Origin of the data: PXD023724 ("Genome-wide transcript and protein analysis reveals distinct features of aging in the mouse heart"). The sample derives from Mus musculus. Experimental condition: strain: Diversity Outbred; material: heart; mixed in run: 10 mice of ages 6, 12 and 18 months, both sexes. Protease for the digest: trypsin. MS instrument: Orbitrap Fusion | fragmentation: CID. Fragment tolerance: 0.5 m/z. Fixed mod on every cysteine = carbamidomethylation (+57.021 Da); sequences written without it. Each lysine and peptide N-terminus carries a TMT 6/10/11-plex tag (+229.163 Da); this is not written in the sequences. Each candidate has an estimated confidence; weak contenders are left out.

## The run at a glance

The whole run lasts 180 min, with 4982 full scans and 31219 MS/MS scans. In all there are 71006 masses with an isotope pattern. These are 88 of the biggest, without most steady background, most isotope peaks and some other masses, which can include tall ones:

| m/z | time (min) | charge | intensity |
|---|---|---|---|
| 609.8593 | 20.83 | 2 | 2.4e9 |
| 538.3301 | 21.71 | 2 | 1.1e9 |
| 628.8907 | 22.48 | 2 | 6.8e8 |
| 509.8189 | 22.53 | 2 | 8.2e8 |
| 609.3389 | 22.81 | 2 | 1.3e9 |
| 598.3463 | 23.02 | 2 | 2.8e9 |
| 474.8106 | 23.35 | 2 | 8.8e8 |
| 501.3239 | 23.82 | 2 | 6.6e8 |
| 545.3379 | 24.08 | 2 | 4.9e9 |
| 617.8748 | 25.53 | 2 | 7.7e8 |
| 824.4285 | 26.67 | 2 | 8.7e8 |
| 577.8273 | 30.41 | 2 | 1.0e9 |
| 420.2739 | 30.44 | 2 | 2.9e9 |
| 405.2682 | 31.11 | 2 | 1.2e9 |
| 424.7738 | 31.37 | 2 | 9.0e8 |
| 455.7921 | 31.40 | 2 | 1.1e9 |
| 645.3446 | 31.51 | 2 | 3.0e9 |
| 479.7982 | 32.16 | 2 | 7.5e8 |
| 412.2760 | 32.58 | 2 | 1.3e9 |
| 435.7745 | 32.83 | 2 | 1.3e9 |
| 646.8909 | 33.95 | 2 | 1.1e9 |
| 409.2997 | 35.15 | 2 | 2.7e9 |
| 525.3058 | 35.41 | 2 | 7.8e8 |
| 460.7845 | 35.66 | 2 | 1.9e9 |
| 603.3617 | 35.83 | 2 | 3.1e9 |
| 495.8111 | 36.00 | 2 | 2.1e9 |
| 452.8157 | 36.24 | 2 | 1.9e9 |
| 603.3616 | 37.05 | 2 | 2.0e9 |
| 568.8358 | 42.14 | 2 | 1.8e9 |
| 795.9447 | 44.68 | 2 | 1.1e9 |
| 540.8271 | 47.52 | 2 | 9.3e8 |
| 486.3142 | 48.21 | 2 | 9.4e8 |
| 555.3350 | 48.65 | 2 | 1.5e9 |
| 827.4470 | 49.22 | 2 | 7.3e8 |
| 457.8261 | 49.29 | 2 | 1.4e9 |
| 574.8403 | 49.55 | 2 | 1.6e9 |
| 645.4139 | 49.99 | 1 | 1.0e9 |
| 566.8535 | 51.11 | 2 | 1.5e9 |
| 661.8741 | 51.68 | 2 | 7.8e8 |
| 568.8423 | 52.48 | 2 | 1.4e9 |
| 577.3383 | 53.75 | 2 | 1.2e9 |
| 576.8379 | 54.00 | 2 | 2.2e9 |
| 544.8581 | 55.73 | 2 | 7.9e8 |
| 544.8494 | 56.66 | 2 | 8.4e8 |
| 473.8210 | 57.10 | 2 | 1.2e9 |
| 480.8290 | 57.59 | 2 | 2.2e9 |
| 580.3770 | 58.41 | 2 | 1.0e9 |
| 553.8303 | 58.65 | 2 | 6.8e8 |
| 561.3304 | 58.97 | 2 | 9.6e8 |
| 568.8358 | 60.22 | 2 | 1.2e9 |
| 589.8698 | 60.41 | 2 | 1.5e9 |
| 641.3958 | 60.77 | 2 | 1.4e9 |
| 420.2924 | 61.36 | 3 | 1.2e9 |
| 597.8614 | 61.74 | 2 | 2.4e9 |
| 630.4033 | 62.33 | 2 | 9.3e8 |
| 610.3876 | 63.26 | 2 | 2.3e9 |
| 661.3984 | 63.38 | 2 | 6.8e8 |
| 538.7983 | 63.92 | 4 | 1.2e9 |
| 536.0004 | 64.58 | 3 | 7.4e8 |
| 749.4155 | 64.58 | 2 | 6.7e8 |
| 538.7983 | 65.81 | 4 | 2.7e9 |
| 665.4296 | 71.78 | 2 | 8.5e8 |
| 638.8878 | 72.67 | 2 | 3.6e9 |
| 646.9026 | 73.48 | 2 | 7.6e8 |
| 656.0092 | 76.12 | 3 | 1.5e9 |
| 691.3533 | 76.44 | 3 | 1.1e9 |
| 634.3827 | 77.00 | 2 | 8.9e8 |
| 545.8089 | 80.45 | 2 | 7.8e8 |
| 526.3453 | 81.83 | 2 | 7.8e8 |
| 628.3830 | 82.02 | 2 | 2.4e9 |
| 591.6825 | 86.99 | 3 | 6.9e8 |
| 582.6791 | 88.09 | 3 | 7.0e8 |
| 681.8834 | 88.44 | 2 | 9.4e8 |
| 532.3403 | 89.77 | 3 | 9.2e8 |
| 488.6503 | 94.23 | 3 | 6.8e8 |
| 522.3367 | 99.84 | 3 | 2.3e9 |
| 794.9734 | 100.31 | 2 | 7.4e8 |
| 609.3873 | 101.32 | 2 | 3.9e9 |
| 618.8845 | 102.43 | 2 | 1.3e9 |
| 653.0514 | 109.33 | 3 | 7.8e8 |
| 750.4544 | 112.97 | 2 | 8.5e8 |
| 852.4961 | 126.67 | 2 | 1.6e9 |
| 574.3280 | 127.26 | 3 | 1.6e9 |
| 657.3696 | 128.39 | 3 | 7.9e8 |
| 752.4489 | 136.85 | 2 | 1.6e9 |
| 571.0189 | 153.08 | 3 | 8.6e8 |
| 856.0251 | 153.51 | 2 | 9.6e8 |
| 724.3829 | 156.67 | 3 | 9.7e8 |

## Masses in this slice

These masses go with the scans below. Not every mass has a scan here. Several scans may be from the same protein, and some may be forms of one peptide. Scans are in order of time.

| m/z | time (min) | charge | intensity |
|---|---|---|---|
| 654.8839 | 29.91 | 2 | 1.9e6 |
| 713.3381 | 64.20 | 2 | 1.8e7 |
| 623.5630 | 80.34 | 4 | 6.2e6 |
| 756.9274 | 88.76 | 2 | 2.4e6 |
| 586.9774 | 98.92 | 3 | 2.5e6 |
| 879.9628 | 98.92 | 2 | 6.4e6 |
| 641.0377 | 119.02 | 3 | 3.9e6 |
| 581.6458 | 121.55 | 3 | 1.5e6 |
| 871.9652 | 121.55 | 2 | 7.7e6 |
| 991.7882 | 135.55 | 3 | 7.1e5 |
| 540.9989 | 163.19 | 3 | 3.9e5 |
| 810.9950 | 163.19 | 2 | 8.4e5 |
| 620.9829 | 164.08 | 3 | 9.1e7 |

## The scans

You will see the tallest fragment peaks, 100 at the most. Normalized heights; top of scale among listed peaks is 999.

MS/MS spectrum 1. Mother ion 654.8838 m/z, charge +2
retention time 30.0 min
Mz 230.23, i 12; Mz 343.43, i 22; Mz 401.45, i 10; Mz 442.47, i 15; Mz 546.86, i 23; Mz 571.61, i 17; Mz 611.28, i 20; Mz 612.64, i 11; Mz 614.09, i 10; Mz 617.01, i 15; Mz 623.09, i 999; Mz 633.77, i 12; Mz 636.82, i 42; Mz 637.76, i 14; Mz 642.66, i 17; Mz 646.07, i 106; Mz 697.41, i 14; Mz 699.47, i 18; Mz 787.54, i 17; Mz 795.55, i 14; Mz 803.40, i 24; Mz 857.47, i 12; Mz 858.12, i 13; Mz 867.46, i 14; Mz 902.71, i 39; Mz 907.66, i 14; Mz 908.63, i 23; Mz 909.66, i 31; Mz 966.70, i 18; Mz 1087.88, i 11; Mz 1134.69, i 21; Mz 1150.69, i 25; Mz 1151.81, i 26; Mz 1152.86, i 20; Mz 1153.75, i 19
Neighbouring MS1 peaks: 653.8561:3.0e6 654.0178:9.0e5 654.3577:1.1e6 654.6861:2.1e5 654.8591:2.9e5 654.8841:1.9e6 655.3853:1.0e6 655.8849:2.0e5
Ranked matches: {"LVESQM(+15.99)K": "doubtful"}
Assignments:
m/z 343.43: b1 +L
m/z 646.07: prec-H2O²⁺

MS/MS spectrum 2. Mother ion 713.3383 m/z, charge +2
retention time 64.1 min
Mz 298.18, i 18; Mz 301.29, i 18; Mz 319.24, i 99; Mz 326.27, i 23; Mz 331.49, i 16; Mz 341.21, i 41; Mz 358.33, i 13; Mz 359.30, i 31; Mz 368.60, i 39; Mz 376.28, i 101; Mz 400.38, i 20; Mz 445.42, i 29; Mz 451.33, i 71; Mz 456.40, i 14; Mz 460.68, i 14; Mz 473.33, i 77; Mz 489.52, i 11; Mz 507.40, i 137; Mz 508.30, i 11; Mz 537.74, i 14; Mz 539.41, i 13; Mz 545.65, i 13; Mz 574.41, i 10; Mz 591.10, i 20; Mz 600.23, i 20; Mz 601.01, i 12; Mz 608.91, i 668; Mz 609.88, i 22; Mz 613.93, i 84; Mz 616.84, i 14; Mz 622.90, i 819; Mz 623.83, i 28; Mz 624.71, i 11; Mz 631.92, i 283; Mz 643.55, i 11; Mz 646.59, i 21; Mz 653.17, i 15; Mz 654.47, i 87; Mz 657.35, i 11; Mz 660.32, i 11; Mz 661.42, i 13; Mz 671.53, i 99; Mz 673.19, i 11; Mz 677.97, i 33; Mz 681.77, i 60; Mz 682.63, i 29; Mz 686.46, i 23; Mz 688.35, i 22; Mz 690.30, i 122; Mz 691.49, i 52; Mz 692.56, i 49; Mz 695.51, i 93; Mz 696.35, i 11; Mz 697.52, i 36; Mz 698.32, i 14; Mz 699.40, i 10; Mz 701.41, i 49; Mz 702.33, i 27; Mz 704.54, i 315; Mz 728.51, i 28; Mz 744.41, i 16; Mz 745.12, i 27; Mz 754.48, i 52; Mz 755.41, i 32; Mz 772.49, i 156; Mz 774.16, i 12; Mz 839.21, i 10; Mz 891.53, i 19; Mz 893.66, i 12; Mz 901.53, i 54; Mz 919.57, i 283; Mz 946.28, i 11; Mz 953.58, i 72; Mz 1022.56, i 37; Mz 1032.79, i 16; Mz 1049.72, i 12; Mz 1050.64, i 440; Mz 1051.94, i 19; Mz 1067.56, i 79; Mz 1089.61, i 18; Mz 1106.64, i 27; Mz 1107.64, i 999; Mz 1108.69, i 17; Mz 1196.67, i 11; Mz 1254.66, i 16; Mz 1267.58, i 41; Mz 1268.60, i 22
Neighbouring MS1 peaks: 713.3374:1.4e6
Ranked matches: {"ENPTTFMGHY": "confident"}
Assignments:
m/z 319.24: y2 +HY
m/z 376.28: y3 +G
m/z 507.40: y4 +M
m/z 953.58: y8
m/z 1067.56: y9 +N
m/z 359.30: b1 +E
m/z 473.33: b2 +N
m/z 671.53: b4 +PT
m/z 772.49: b5 +T
m/z 919.57: b6 +F
m/z 1050.64: b7 +M
m/z 1107.64: b8 +G
m/z 622.90: b9²⁺ +H
m/z 754.48: b5-H2O
m/z 901.53: b6-H2O
m/z 613.93: b9-H2O²⁺
m/z 445.42: a2
m/z 654.47: b4-NH3 or y5
m/z 704.54: prec-H2O²⁺
m/z 508.30: y4+i
m/z 1108.69: b8+i

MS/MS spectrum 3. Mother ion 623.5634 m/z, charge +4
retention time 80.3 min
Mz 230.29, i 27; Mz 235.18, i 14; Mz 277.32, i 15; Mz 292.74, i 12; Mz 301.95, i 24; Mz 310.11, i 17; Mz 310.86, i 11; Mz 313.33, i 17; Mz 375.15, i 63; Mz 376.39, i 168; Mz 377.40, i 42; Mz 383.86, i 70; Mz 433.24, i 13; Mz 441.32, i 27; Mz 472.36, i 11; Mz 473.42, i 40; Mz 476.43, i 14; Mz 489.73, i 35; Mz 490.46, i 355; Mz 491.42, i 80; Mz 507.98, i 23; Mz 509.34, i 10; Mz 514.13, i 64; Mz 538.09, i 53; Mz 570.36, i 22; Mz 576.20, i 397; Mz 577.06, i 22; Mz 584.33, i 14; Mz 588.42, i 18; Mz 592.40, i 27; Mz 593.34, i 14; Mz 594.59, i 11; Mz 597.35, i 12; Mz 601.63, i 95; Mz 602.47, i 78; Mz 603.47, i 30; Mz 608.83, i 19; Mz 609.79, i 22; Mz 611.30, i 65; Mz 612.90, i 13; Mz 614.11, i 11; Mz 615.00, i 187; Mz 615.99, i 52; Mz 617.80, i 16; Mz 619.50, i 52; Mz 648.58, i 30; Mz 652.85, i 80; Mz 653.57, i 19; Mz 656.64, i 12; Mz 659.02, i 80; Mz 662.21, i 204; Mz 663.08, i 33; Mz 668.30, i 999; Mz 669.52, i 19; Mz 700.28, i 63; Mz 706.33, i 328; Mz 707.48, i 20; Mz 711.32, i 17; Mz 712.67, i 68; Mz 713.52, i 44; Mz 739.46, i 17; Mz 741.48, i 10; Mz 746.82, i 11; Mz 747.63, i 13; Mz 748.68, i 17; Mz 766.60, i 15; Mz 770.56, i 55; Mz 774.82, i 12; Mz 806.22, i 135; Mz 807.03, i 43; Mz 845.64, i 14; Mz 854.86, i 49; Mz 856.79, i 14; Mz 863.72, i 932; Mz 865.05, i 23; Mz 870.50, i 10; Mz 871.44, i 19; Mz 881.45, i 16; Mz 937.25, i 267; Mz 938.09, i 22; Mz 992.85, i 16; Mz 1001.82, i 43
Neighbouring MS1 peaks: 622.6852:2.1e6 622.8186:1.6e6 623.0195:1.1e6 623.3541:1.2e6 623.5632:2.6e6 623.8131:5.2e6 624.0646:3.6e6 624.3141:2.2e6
Ranked matches: {"FHEFHSPALEDADFENK": "confident"}
Assignments:
m/z 376.39: y1 +K
m/z 490.46: y2 +N
m/z 619.50: y3 +E
m/z 383.86: y4²⁺ +F
m/z 648.58: b9²⁺
m/z 770.56: b11²⁺ +ED
m/z 806.22: b12²⁺ +A
m/z 863.72: b13²⁺ +D
m/z 576.20: b13³⁺
m/z 937.25: b14²⁺ +F
m/z 1001.82: b15²⁺ +E
m/z 668.30: b15³⁺
m/z 706.33: b16³⁺ +N
m/z 473.42: y2-NH3
m/z 601.63: y3-H2O
m/z 662.21: b15-H2O³⁺
m/z 491.42: y2+i

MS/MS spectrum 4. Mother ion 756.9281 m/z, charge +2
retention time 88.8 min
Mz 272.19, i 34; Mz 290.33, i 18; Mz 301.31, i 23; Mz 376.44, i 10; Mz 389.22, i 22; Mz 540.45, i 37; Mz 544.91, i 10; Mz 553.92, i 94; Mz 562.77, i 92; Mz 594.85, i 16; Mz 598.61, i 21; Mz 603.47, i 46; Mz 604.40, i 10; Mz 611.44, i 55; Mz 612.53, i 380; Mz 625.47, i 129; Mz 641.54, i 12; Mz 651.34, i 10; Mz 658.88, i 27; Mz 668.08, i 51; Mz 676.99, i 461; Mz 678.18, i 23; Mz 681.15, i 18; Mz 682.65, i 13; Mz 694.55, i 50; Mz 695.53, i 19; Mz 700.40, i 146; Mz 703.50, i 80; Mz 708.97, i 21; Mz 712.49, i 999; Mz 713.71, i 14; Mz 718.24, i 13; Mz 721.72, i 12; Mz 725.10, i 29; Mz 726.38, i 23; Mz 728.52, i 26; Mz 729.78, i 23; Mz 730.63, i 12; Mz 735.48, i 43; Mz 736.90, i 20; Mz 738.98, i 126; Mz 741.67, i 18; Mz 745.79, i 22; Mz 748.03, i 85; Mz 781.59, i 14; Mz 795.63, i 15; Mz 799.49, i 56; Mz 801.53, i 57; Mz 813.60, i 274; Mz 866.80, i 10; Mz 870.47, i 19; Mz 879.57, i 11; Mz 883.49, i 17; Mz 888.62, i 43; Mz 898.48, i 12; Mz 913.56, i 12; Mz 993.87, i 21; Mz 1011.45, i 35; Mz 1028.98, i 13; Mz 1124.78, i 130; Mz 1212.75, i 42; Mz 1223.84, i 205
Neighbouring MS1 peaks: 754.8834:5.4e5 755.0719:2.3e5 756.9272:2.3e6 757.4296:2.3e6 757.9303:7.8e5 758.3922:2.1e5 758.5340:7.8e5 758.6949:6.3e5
Ranked matches: {"APQVSTPTLVEAA": "confident"}
Assignments:
m/z 389.22: y4
m/z 603.47: y6 +TL
m/z 700.40: y7 +P
m/z 801.53: y8 +T
m/z 888.62: y9 +S
m/z 1212.75: y12 +PQV
m/z 301.31: b1 +A
m/z 625.47: b4 +PQV
m/z 712.49: b5 +S
m/z 813.60: b6 +T
m/z 1124.78: b9 +PTL
m/z 1223.84: b10 +V
m/z 272.19: y3-H2O
m/z 694.55: b5-H2O
m/z 748.03: prec-H2O²⁺
m/z 604.40: y6+i

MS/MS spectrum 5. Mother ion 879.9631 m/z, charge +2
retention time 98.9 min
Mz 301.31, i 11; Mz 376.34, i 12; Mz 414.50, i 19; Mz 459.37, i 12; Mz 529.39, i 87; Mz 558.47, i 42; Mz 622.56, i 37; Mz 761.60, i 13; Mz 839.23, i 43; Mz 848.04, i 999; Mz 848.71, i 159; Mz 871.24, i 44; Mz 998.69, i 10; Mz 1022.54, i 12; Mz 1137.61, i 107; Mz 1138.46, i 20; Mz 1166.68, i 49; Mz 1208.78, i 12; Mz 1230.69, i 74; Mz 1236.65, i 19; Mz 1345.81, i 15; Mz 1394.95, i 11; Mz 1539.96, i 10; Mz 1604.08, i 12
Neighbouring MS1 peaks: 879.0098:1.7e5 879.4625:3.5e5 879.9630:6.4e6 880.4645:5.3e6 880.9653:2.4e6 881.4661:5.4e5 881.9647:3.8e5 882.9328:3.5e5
Ranked matches: {"ALDTMNFDVM(+15.99)K": "confident"}
Assignments:
m/z 376.34: y1 +K
m/z 622.56: y3 +VM(+15.99)
m/z 1230.69: y8
m/z 301.31: b1 +A
m/z 529.39: b3 +LD
m/z 761.60: b5 +TM
m/z 1022.54: b7 +NF
m/z 1137.61: b8 +D
m/z 1236.65: b9 +V
m/z 871.24: prec-H2O²⁺
m/z 1138.46: b8+i

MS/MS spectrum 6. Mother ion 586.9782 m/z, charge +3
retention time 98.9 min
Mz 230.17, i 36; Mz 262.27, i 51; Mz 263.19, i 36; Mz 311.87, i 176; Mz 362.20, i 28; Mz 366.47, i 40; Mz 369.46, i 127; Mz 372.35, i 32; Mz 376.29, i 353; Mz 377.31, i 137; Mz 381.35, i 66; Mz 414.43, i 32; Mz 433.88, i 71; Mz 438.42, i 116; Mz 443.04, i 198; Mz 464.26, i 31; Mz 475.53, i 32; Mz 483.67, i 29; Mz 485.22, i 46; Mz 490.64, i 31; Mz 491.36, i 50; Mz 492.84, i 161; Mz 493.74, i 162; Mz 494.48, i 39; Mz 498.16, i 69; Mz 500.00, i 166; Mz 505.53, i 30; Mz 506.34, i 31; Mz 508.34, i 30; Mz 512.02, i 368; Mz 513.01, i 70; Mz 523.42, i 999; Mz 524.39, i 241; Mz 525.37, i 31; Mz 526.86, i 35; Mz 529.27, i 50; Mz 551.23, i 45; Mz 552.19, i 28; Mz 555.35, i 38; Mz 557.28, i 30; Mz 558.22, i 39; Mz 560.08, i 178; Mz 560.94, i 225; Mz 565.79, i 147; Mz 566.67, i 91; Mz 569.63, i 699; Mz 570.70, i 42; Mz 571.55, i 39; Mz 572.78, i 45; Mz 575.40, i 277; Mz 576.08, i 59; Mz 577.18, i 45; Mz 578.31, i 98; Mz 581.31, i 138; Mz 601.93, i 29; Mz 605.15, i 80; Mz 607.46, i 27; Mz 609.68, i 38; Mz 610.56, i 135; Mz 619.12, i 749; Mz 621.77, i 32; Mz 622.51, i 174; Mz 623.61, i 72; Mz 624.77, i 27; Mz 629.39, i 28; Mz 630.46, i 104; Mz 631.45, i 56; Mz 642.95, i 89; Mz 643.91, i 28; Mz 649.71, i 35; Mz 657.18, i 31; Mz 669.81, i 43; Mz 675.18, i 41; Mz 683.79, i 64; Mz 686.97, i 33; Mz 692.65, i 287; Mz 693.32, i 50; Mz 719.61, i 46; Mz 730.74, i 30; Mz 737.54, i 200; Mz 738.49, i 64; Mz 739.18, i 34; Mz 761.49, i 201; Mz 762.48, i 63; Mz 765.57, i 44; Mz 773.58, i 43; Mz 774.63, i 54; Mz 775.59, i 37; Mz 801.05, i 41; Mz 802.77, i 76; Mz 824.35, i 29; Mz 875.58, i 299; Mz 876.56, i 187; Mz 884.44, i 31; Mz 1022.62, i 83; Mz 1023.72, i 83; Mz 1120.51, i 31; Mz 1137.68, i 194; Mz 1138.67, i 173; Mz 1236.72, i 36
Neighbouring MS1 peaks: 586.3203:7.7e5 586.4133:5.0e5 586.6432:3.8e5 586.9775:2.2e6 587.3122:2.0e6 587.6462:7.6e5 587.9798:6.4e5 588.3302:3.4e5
Same neutral mass as scan 5, in a different charge state and at about the same time. Recurring here: scan 5's b5, b7, b8, b9, y1 and y3.
Ranked matches: {"ALDTMNFDVM(+15.99)K": "confident"}
Assignments:
m/z 376.29: y1 +K
m/z 523.42: y2 +M(+15.99)
m/z 622.51: y3 +V
m/z 311.87: y3²⁺
m/z 737.54: y4 +D
m/z 369.46: y4²⁺
m/z 443.04: y5²⁺ +F
m/z 500.00: y6²⁺ +N
m/z 414.43: b2 +AL
m/z 630.46: b4 +DT
m/z 761.49: b5 +M
m/z 381.35: b5²⁺
m/z 875.58: b6 +N
m/z 438.42: b6²⁺
m/z 1022.62: b7 +F
m/z 512.02: b7²⁺
m/z 1137.68: b8 +D
m/z 569.63: b8²⁺
m/z 1236.72: b9 +V
m/z 619.12: b9²⁺
m/z 692.65: b10²⁺ +M(+15.99)
m/z 581.31: prec-H2O³⁺
m/z 524.39: y2+i
m/z 623.61: y3+i
m/z 631.45: b4+i
m/z 738.49: y4+i
m/z 762.48: b5+i
m/z 876.56: b6+i
m/z 1138.67: b8+i

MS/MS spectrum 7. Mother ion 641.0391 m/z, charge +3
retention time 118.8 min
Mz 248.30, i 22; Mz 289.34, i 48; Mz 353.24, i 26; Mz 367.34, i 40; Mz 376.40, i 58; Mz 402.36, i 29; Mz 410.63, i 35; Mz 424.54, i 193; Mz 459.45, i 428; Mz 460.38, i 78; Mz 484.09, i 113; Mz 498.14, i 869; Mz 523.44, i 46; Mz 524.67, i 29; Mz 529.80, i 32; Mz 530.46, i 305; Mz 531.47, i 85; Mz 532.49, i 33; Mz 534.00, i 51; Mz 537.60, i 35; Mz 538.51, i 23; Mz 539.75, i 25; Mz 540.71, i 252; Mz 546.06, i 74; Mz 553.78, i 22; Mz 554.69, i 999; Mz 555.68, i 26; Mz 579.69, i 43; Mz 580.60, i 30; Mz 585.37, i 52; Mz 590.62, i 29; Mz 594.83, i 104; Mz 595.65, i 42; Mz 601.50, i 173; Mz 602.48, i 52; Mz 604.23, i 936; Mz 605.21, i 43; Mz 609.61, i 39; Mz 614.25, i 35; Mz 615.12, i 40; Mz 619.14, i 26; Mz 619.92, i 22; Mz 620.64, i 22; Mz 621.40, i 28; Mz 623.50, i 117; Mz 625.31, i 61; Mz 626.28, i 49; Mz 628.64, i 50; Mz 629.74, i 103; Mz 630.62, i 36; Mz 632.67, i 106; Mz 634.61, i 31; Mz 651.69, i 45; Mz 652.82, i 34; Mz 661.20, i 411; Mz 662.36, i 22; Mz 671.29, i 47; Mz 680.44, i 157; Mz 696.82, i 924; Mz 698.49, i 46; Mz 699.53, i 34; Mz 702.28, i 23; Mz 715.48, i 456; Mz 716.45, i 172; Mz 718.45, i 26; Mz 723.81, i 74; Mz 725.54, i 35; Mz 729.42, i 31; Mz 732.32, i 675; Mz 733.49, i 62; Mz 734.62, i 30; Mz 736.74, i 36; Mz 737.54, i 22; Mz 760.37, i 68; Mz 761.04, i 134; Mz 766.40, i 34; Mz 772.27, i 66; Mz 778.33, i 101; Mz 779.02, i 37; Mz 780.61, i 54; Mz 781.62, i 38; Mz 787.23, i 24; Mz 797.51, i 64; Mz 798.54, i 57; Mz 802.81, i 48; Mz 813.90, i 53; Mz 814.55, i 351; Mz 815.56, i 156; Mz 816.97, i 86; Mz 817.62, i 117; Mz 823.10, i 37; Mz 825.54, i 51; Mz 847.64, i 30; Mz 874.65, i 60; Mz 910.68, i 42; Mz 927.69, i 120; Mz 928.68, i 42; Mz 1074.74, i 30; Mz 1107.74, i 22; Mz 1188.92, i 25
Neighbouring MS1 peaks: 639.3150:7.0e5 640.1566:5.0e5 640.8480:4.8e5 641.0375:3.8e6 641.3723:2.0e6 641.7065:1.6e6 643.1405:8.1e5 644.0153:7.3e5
Ranked matches: {"HLGPVNFLVNAAGINR": "confident"}
Assignments:
m/z 289.34: y2 +NR
m/z 402.36: y3 +I
m/z 459.45: y4 +G
m/z 530.46: y5 +A
m/z 601.50: y6 +A
m/z 715.48: y7 +N
m/z 814.55: y8 +V
m/z 927.69: y9 +L
m/z 1074.74: y10 +F
m/z 778.33: y15²⁺
m/z 367.34: b1 +H
m/z 634.61: b4 +LGP
m/z 847.64: b6 +VN
m/z 424.54: b6²⁺
m/z 498.14: b7²⁺ +F
m/z 1107.74: b8 +L
m/z 554.69: b8²⁺
m/z 604.23: b9²⁺ +V
m/z 661.20: b10²⁺ +N
m/z 696.82: b11²⁺ +A
m/z 732.32: b12²⁺ +A
m/z 816.97: b14²⁺ +GI
m/z 698.49: y7-NH3
m/z 594.83: y11²⁺ or b9-H2O²⁺
m/z 460.38: y4+i
m/z 531.47: y5+i
m/z 602.48: y6+i
m/z 716.45: y7+i
m/z 815.56: y8+i
m/z 928.68: y9+i

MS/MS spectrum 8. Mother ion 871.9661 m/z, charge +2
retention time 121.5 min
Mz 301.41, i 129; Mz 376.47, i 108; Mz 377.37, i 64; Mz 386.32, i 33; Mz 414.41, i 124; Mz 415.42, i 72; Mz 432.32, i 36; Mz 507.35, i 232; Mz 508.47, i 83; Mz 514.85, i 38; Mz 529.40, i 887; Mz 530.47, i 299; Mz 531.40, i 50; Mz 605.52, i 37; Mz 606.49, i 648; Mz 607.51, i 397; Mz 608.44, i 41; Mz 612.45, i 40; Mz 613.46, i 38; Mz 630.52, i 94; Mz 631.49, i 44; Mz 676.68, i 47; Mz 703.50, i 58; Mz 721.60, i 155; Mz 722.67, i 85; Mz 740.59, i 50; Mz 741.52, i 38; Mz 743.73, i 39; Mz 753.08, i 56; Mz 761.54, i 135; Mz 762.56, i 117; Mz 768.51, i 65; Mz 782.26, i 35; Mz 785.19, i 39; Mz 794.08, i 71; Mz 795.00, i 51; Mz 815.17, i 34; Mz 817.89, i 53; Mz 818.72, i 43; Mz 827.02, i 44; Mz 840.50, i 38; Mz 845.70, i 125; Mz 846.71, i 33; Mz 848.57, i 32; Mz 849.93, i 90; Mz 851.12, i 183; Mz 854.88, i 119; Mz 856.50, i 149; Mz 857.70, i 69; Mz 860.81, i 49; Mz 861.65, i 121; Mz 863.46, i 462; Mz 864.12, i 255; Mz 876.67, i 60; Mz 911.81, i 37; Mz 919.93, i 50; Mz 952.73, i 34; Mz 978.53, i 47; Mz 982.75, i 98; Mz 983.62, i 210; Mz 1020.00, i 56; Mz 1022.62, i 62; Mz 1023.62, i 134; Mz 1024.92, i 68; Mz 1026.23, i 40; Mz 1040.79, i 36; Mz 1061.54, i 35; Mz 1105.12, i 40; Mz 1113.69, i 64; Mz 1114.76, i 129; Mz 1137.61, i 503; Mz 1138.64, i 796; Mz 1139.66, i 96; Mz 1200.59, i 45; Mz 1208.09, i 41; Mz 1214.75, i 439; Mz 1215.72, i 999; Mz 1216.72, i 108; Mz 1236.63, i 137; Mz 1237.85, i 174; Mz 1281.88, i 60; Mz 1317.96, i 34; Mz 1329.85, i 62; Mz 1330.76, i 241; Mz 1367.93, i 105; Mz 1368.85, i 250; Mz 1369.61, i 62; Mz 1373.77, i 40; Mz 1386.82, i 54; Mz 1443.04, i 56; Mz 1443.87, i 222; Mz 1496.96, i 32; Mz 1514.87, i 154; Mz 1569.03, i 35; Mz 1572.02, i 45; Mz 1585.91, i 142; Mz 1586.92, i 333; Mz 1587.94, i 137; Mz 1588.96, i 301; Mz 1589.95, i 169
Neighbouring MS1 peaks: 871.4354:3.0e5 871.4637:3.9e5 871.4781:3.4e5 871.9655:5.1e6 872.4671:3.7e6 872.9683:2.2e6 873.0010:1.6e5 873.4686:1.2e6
Compared with scan 5, the neutral mass is about 15.99 Da lighter. The peaks in common include that scan's b1, b3, b5, b7, b8, b9 and y1. Shifted by that mass: that scan's y3 to 606.49, y8 to 1214.75.
Ranked matches: {"ALDTMNFDVMK": "confident"}
Assignments:
m/z 376.47: y1 +K
m/z 507.35: y2 +M
m/z 606.49: y3 +V
m/z 721.60: y4 +D
m/z 982.75: y6 +NF
m/z 1113.69: y7 +M
m/z 1214.75: y8 +T
m/z 1329.85: y9 +D
m/z 301.41: b1 +A
m/z 414.41: b2 +L
m/z 529.40: b3 +D
m/z 630.52: b4 +T
m/z 761.54: b5 +M
m/z 1022.62: b7 +NF
m/z 1137.61: b8 +D
m/z 1236.63: b9 +V
m/z 703.50: y4-H2O
m/z 612.45: b4-H2O
m/z 386.32: a2
m/z 508.47: y2+i
m/z 530.47: b3+i
m/z 631.49: b4+i
m/z 722.67: y4+i

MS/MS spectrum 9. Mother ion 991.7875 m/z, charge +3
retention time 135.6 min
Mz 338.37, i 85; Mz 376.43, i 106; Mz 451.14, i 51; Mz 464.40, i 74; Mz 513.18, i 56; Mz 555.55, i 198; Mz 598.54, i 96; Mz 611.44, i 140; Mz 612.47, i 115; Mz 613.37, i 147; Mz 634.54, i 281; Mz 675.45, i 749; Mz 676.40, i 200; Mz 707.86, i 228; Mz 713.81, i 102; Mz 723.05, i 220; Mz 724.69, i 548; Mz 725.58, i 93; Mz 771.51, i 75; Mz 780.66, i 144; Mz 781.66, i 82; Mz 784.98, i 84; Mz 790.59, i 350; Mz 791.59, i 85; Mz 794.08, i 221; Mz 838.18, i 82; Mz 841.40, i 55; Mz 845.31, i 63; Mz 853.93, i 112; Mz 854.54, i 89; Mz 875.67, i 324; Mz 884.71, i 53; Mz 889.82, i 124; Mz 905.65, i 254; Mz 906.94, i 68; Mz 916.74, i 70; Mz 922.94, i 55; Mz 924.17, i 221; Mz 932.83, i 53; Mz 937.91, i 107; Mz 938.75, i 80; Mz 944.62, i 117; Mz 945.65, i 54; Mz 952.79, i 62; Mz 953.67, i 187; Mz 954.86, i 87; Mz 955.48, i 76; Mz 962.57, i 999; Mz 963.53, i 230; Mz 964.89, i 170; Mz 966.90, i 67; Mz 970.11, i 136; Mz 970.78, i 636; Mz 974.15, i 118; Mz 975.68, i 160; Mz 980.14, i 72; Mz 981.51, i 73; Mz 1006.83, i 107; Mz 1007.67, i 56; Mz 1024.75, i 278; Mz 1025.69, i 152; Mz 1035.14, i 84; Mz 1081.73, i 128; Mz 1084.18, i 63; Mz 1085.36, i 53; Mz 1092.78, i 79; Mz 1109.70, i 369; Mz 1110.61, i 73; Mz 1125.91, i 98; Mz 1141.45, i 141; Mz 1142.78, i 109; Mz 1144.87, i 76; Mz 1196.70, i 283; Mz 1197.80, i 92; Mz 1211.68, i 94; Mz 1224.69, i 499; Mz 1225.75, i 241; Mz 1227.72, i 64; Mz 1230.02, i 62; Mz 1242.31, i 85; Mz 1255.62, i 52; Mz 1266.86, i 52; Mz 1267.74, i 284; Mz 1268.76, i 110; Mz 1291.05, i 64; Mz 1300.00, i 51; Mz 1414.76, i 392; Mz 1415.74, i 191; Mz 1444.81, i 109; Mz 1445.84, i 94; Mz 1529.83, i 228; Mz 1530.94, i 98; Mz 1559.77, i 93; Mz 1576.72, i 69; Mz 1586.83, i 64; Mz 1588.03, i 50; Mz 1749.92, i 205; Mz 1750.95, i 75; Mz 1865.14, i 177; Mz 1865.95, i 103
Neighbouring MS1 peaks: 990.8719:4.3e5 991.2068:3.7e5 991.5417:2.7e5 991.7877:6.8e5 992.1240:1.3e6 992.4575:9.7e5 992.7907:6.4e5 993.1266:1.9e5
Ranked matches: {"AYFIGGDAGDAFDGYDFGDDPSDK": "confident"}
Assignments:
m/z 376.43: y1 +K
m/z 675.45: y4 +PSD
m/z 338.37: y4²⁺
m/z 790.59: y5 +D
m/z 905.65: y6 +D
m/z 962.57: y7 +G
m/z 1109.70: y8 +F
m/z 555.55: y8²⁺
m/z 1224.69: y9 +D
m/z 1444.81: y11 +GY
m/z 723.05: y11²⁺
m/z 1559.77: y12 +D
m/z 780.66: y12²⁺
m/z 853.93: y13²⁺ +F
m/z 889.82: y14²⁺ +A
m/z 975.68: y16²⁺ +GD
m/z 1125.91: y20²⁺
m/z 1255.62: y22²⁺ +FI
m/z 464.40: b2 +AY
m/z 611.44: b3 +F
m/z 724.69: b4 +I
m/z 953.67: b7 +GGD
m/z 1024.75: b8 +A
m/z 1081.73: b9 +G
m/z 1196.70: b10 +D
m/z 1267.74: b11 +A
m/z 634.54: b11²⁺
m/z 1414.76: b12 +F
m/z 707.86: b12²⁺
m/z 1529.83: b13 +D
m/z 1586.83: b14 +G
m/z 794.08: b14²⁺
m/z 1749.92: b15 +Y
m/z 875.67: b15²⁺
m/z 1006.83: b17²⁺ +DF
m/z 1035.14: b18²⁺ +G
m/z 1092.78: b19²⁺ +D
m/z 1242.31: b22²⁺ +DPS
m/z 944.62: y7-H2O
m/z 771.51: y12-H2O²⁺
m/z 784.98: b14-H2O²⁺
m/z 924.17: b16-H2O²⁺
m/z 676.40: y4+i
m/z 725.58: b4+i
m/z 791.59: y5+i
m/z 954.86: b7+i
m/z 963.53: y7+i
m/z 1025.69: b8+i
m/z 1110.61: y8+i
m/z 1197.80: b10+i
m/z 1225.75: y9+i
m/z 1268.76: b11+i
m/z 1415.74: b12+i
m/z 1445.84: y11+i
m/z 1530.94: b13+i
m/z 1750.95: b15+i

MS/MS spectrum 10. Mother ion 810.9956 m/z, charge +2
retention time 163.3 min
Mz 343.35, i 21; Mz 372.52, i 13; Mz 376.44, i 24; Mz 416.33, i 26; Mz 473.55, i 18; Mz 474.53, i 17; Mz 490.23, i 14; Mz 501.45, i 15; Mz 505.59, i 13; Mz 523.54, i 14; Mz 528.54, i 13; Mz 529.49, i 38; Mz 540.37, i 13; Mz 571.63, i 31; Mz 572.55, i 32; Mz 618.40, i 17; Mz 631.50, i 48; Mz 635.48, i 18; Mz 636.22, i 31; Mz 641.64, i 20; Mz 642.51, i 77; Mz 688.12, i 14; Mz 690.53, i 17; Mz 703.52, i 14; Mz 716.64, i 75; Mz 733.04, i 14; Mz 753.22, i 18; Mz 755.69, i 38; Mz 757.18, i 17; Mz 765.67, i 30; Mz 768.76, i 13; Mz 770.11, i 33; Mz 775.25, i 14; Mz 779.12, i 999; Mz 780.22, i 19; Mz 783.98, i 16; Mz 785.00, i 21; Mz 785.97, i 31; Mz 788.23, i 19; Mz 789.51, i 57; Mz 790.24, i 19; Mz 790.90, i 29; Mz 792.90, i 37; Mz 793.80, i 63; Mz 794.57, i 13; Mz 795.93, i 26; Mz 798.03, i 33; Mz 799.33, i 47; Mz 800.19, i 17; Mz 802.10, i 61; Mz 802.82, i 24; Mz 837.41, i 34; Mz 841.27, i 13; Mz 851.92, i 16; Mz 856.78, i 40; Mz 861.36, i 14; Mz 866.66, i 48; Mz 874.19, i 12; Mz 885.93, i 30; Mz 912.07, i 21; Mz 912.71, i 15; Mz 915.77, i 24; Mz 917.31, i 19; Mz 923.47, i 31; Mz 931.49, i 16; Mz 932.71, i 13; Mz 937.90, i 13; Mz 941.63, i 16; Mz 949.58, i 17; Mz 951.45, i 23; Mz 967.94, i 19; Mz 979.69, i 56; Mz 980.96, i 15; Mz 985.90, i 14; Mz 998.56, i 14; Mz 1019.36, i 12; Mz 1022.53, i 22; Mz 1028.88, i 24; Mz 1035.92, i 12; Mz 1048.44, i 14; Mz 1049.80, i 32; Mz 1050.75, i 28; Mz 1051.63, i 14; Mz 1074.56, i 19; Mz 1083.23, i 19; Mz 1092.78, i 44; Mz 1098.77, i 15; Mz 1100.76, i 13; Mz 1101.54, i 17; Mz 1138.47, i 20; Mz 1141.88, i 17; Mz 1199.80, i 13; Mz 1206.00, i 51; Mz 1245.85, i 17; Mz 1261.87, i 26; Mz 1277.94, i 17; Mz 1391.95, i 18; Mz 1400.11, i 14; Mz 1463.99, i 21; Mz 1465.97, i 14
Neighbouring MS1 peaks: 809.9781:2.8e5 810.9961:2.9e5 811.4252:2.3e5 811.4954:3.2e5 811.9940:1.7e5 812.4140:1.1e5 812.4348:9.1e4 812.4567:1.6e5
Ranked matches: {"WIIITELM(+15.99)K": "confident"}
Assignments:
m/z 376.44: y1 +K
m/z 765.67: y4 +ELM(+15.99)
m/z 866.66: y5 +T
m/z 979.69: y6 +I
m/z 1092.78: y7 +I
m/z 1206.00: y8 +I
m/z 416.33: b1 +W
m/z 529.49: b2 +I
m/z 642.51: b3 +I
m/z 755.69: b4 +I
m/z 856.78: b5 +T
m/z 802.10: prec-H2O²⁺

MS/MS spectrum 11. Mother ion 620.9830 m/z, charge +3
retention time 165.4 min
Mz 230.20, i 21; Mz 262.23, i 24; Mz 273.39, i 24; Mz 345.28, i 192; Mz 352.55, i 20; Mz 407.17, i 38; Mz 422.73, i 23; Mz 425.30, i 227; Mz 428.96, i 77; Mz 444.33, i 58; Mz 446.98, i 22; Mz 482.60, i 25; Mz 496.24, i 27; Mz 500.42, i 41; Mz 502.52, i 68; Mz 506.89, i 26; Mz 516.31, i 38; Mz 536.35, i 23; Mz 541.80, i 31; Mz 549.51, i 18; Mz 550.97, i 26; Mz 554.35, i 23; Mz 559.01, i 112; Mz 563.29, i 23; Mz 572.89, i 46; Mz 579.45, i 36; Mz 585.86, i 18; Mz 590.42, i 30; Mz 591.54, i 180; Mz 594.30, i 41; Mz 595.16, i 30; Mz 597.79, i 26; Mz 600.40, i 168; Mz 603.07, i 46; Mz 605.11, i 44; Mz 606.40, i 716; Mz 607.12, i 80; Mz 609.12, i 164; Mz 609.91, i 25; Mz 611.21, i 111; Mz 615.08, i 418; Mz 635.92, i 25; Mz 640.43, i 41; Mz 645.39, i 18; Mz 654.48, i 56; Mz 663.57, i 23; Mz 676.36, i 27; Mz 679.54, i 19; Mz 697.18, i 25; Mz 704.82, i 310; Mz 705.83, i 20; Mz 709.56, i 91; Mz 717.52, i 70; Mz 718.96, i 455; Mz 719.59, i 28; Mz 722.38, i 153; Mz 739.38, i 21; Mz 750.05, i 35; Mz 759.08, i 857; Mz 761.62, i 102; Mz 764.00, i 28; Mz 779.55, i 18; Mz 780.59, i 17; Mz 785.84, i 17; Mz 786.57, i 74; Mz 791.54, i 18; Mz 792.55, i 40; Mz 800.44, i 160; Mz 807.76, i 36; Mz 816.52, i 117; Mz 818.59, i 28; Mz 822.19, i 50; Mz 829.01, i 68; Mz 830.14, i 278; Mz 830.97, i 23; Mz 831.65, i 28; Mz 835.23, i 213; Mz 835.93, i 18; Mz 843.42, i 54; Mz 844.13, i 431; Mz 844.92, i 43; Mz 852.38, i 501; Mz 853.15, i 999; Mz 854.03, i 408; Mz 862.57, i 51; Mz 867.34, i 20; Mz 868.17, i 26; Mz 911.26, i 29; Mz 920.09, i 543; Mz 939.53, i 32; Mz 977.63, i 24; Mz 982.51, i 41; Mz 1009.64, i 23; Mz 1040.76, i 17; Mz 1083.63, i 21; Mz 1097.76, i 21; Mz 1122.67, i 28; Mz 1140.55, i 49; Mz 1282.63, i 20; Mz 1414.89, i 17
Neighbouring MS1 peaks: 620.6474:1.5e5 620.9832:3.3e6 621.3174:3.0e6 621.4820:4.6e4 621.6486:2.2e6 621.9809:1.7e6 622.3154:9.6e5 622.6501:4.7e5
Ranked matches: {"DVFLGTFLYEYSR with a sodium ion in place of a proton (+21.982 Da); the site is not settled": "fairly confident"}
Assignments:
m/z 262.23: y2 +SR
m/z 425.30: y3 +Y
m/z 739.38: y5 +YE(+21.98)
m/z 852.38: y6 +L
m/z 500.42: y7²⁺ +F
m/z 550.97: y8²⁺ +T
m/z 579.45: y9²⁺ +G
m/z 635.92: y10²⁺ +L
m/z 709.56: y11²⁺ +F
m/z 759.08: y12²⁺ +V
m/z 345.28: b1 +D
m/z 444.33: b2 +V
m/z 591.54: b3 +F
m/z 704.82: b4 +L
m/z 761.62: b5 +G
m/z 862.57: b6 +T
m/z 1009.64: b7 +F
m/z 1122.67: b8 +L
m/z 718.96: b10²⁺ +YE(+21.98)
m/z 800.44: b11²⁺ +Y
m/z 844.13: b12²⁺ +S
m/z 722.38: y5-NH3
m/z 835.23: b12-H2O²⁺
m/z 615.08: prec-H2O³⁺
m/z 705.83: b4+i

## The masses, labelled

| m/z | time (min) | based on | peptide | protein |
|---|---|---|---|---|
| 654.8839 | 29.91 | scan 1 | LVESQM(+15.99)K (only a guess) | Syne2, if the peptide is right |
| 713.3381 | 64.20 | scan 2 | ENPTTFMGHY | Alb |
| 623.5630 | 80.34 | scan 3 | FHEFHSPALEDADFENK | Ehd4 |
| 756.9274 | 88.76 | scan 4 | APQVSTPTLVEAA | Alb |
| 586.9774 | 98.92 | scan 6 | ALDTMNFDVM(+15.99)K | Pabpc4 |
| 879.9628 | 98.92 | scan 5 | ALDTMNFDVM(+15.99)K | Pabpc4 |
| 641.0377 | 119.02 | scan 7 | HLGPVNFLVNAAGINR | Cbr4 |
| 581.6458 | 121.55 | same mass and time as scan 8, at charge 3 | ALDTMNFDVMK | Pabpc4 |
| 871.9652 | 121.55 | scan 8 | ALDTMNFDVMK | Pabpc4 |
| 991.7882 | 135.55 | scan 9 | AYFIGGDAGDAFDGYDFGDDPSDK | Fgg |
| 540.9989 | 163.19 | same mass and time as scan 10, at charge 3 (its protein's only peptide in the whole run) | WIIITELM(+15.99)K | mt-Nd2 (rests on one peptide) |
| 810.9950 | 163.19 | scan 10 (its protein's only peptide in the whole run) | WIIITELM(+15.99)K | mt-Nd2 (rests on one peptide) |
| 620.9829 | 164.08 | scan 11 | DVFLGTFLYEYSR with a sodium ion in place of a proton (+21.982 Da) (unlocalised) | Alb |

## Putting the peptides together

- Scans 2, 4 and 11: 3 peptides of Albumin (Alb, P07724). These scans cover residues 153-162, 348-360 and 439-451 of its 608 residues.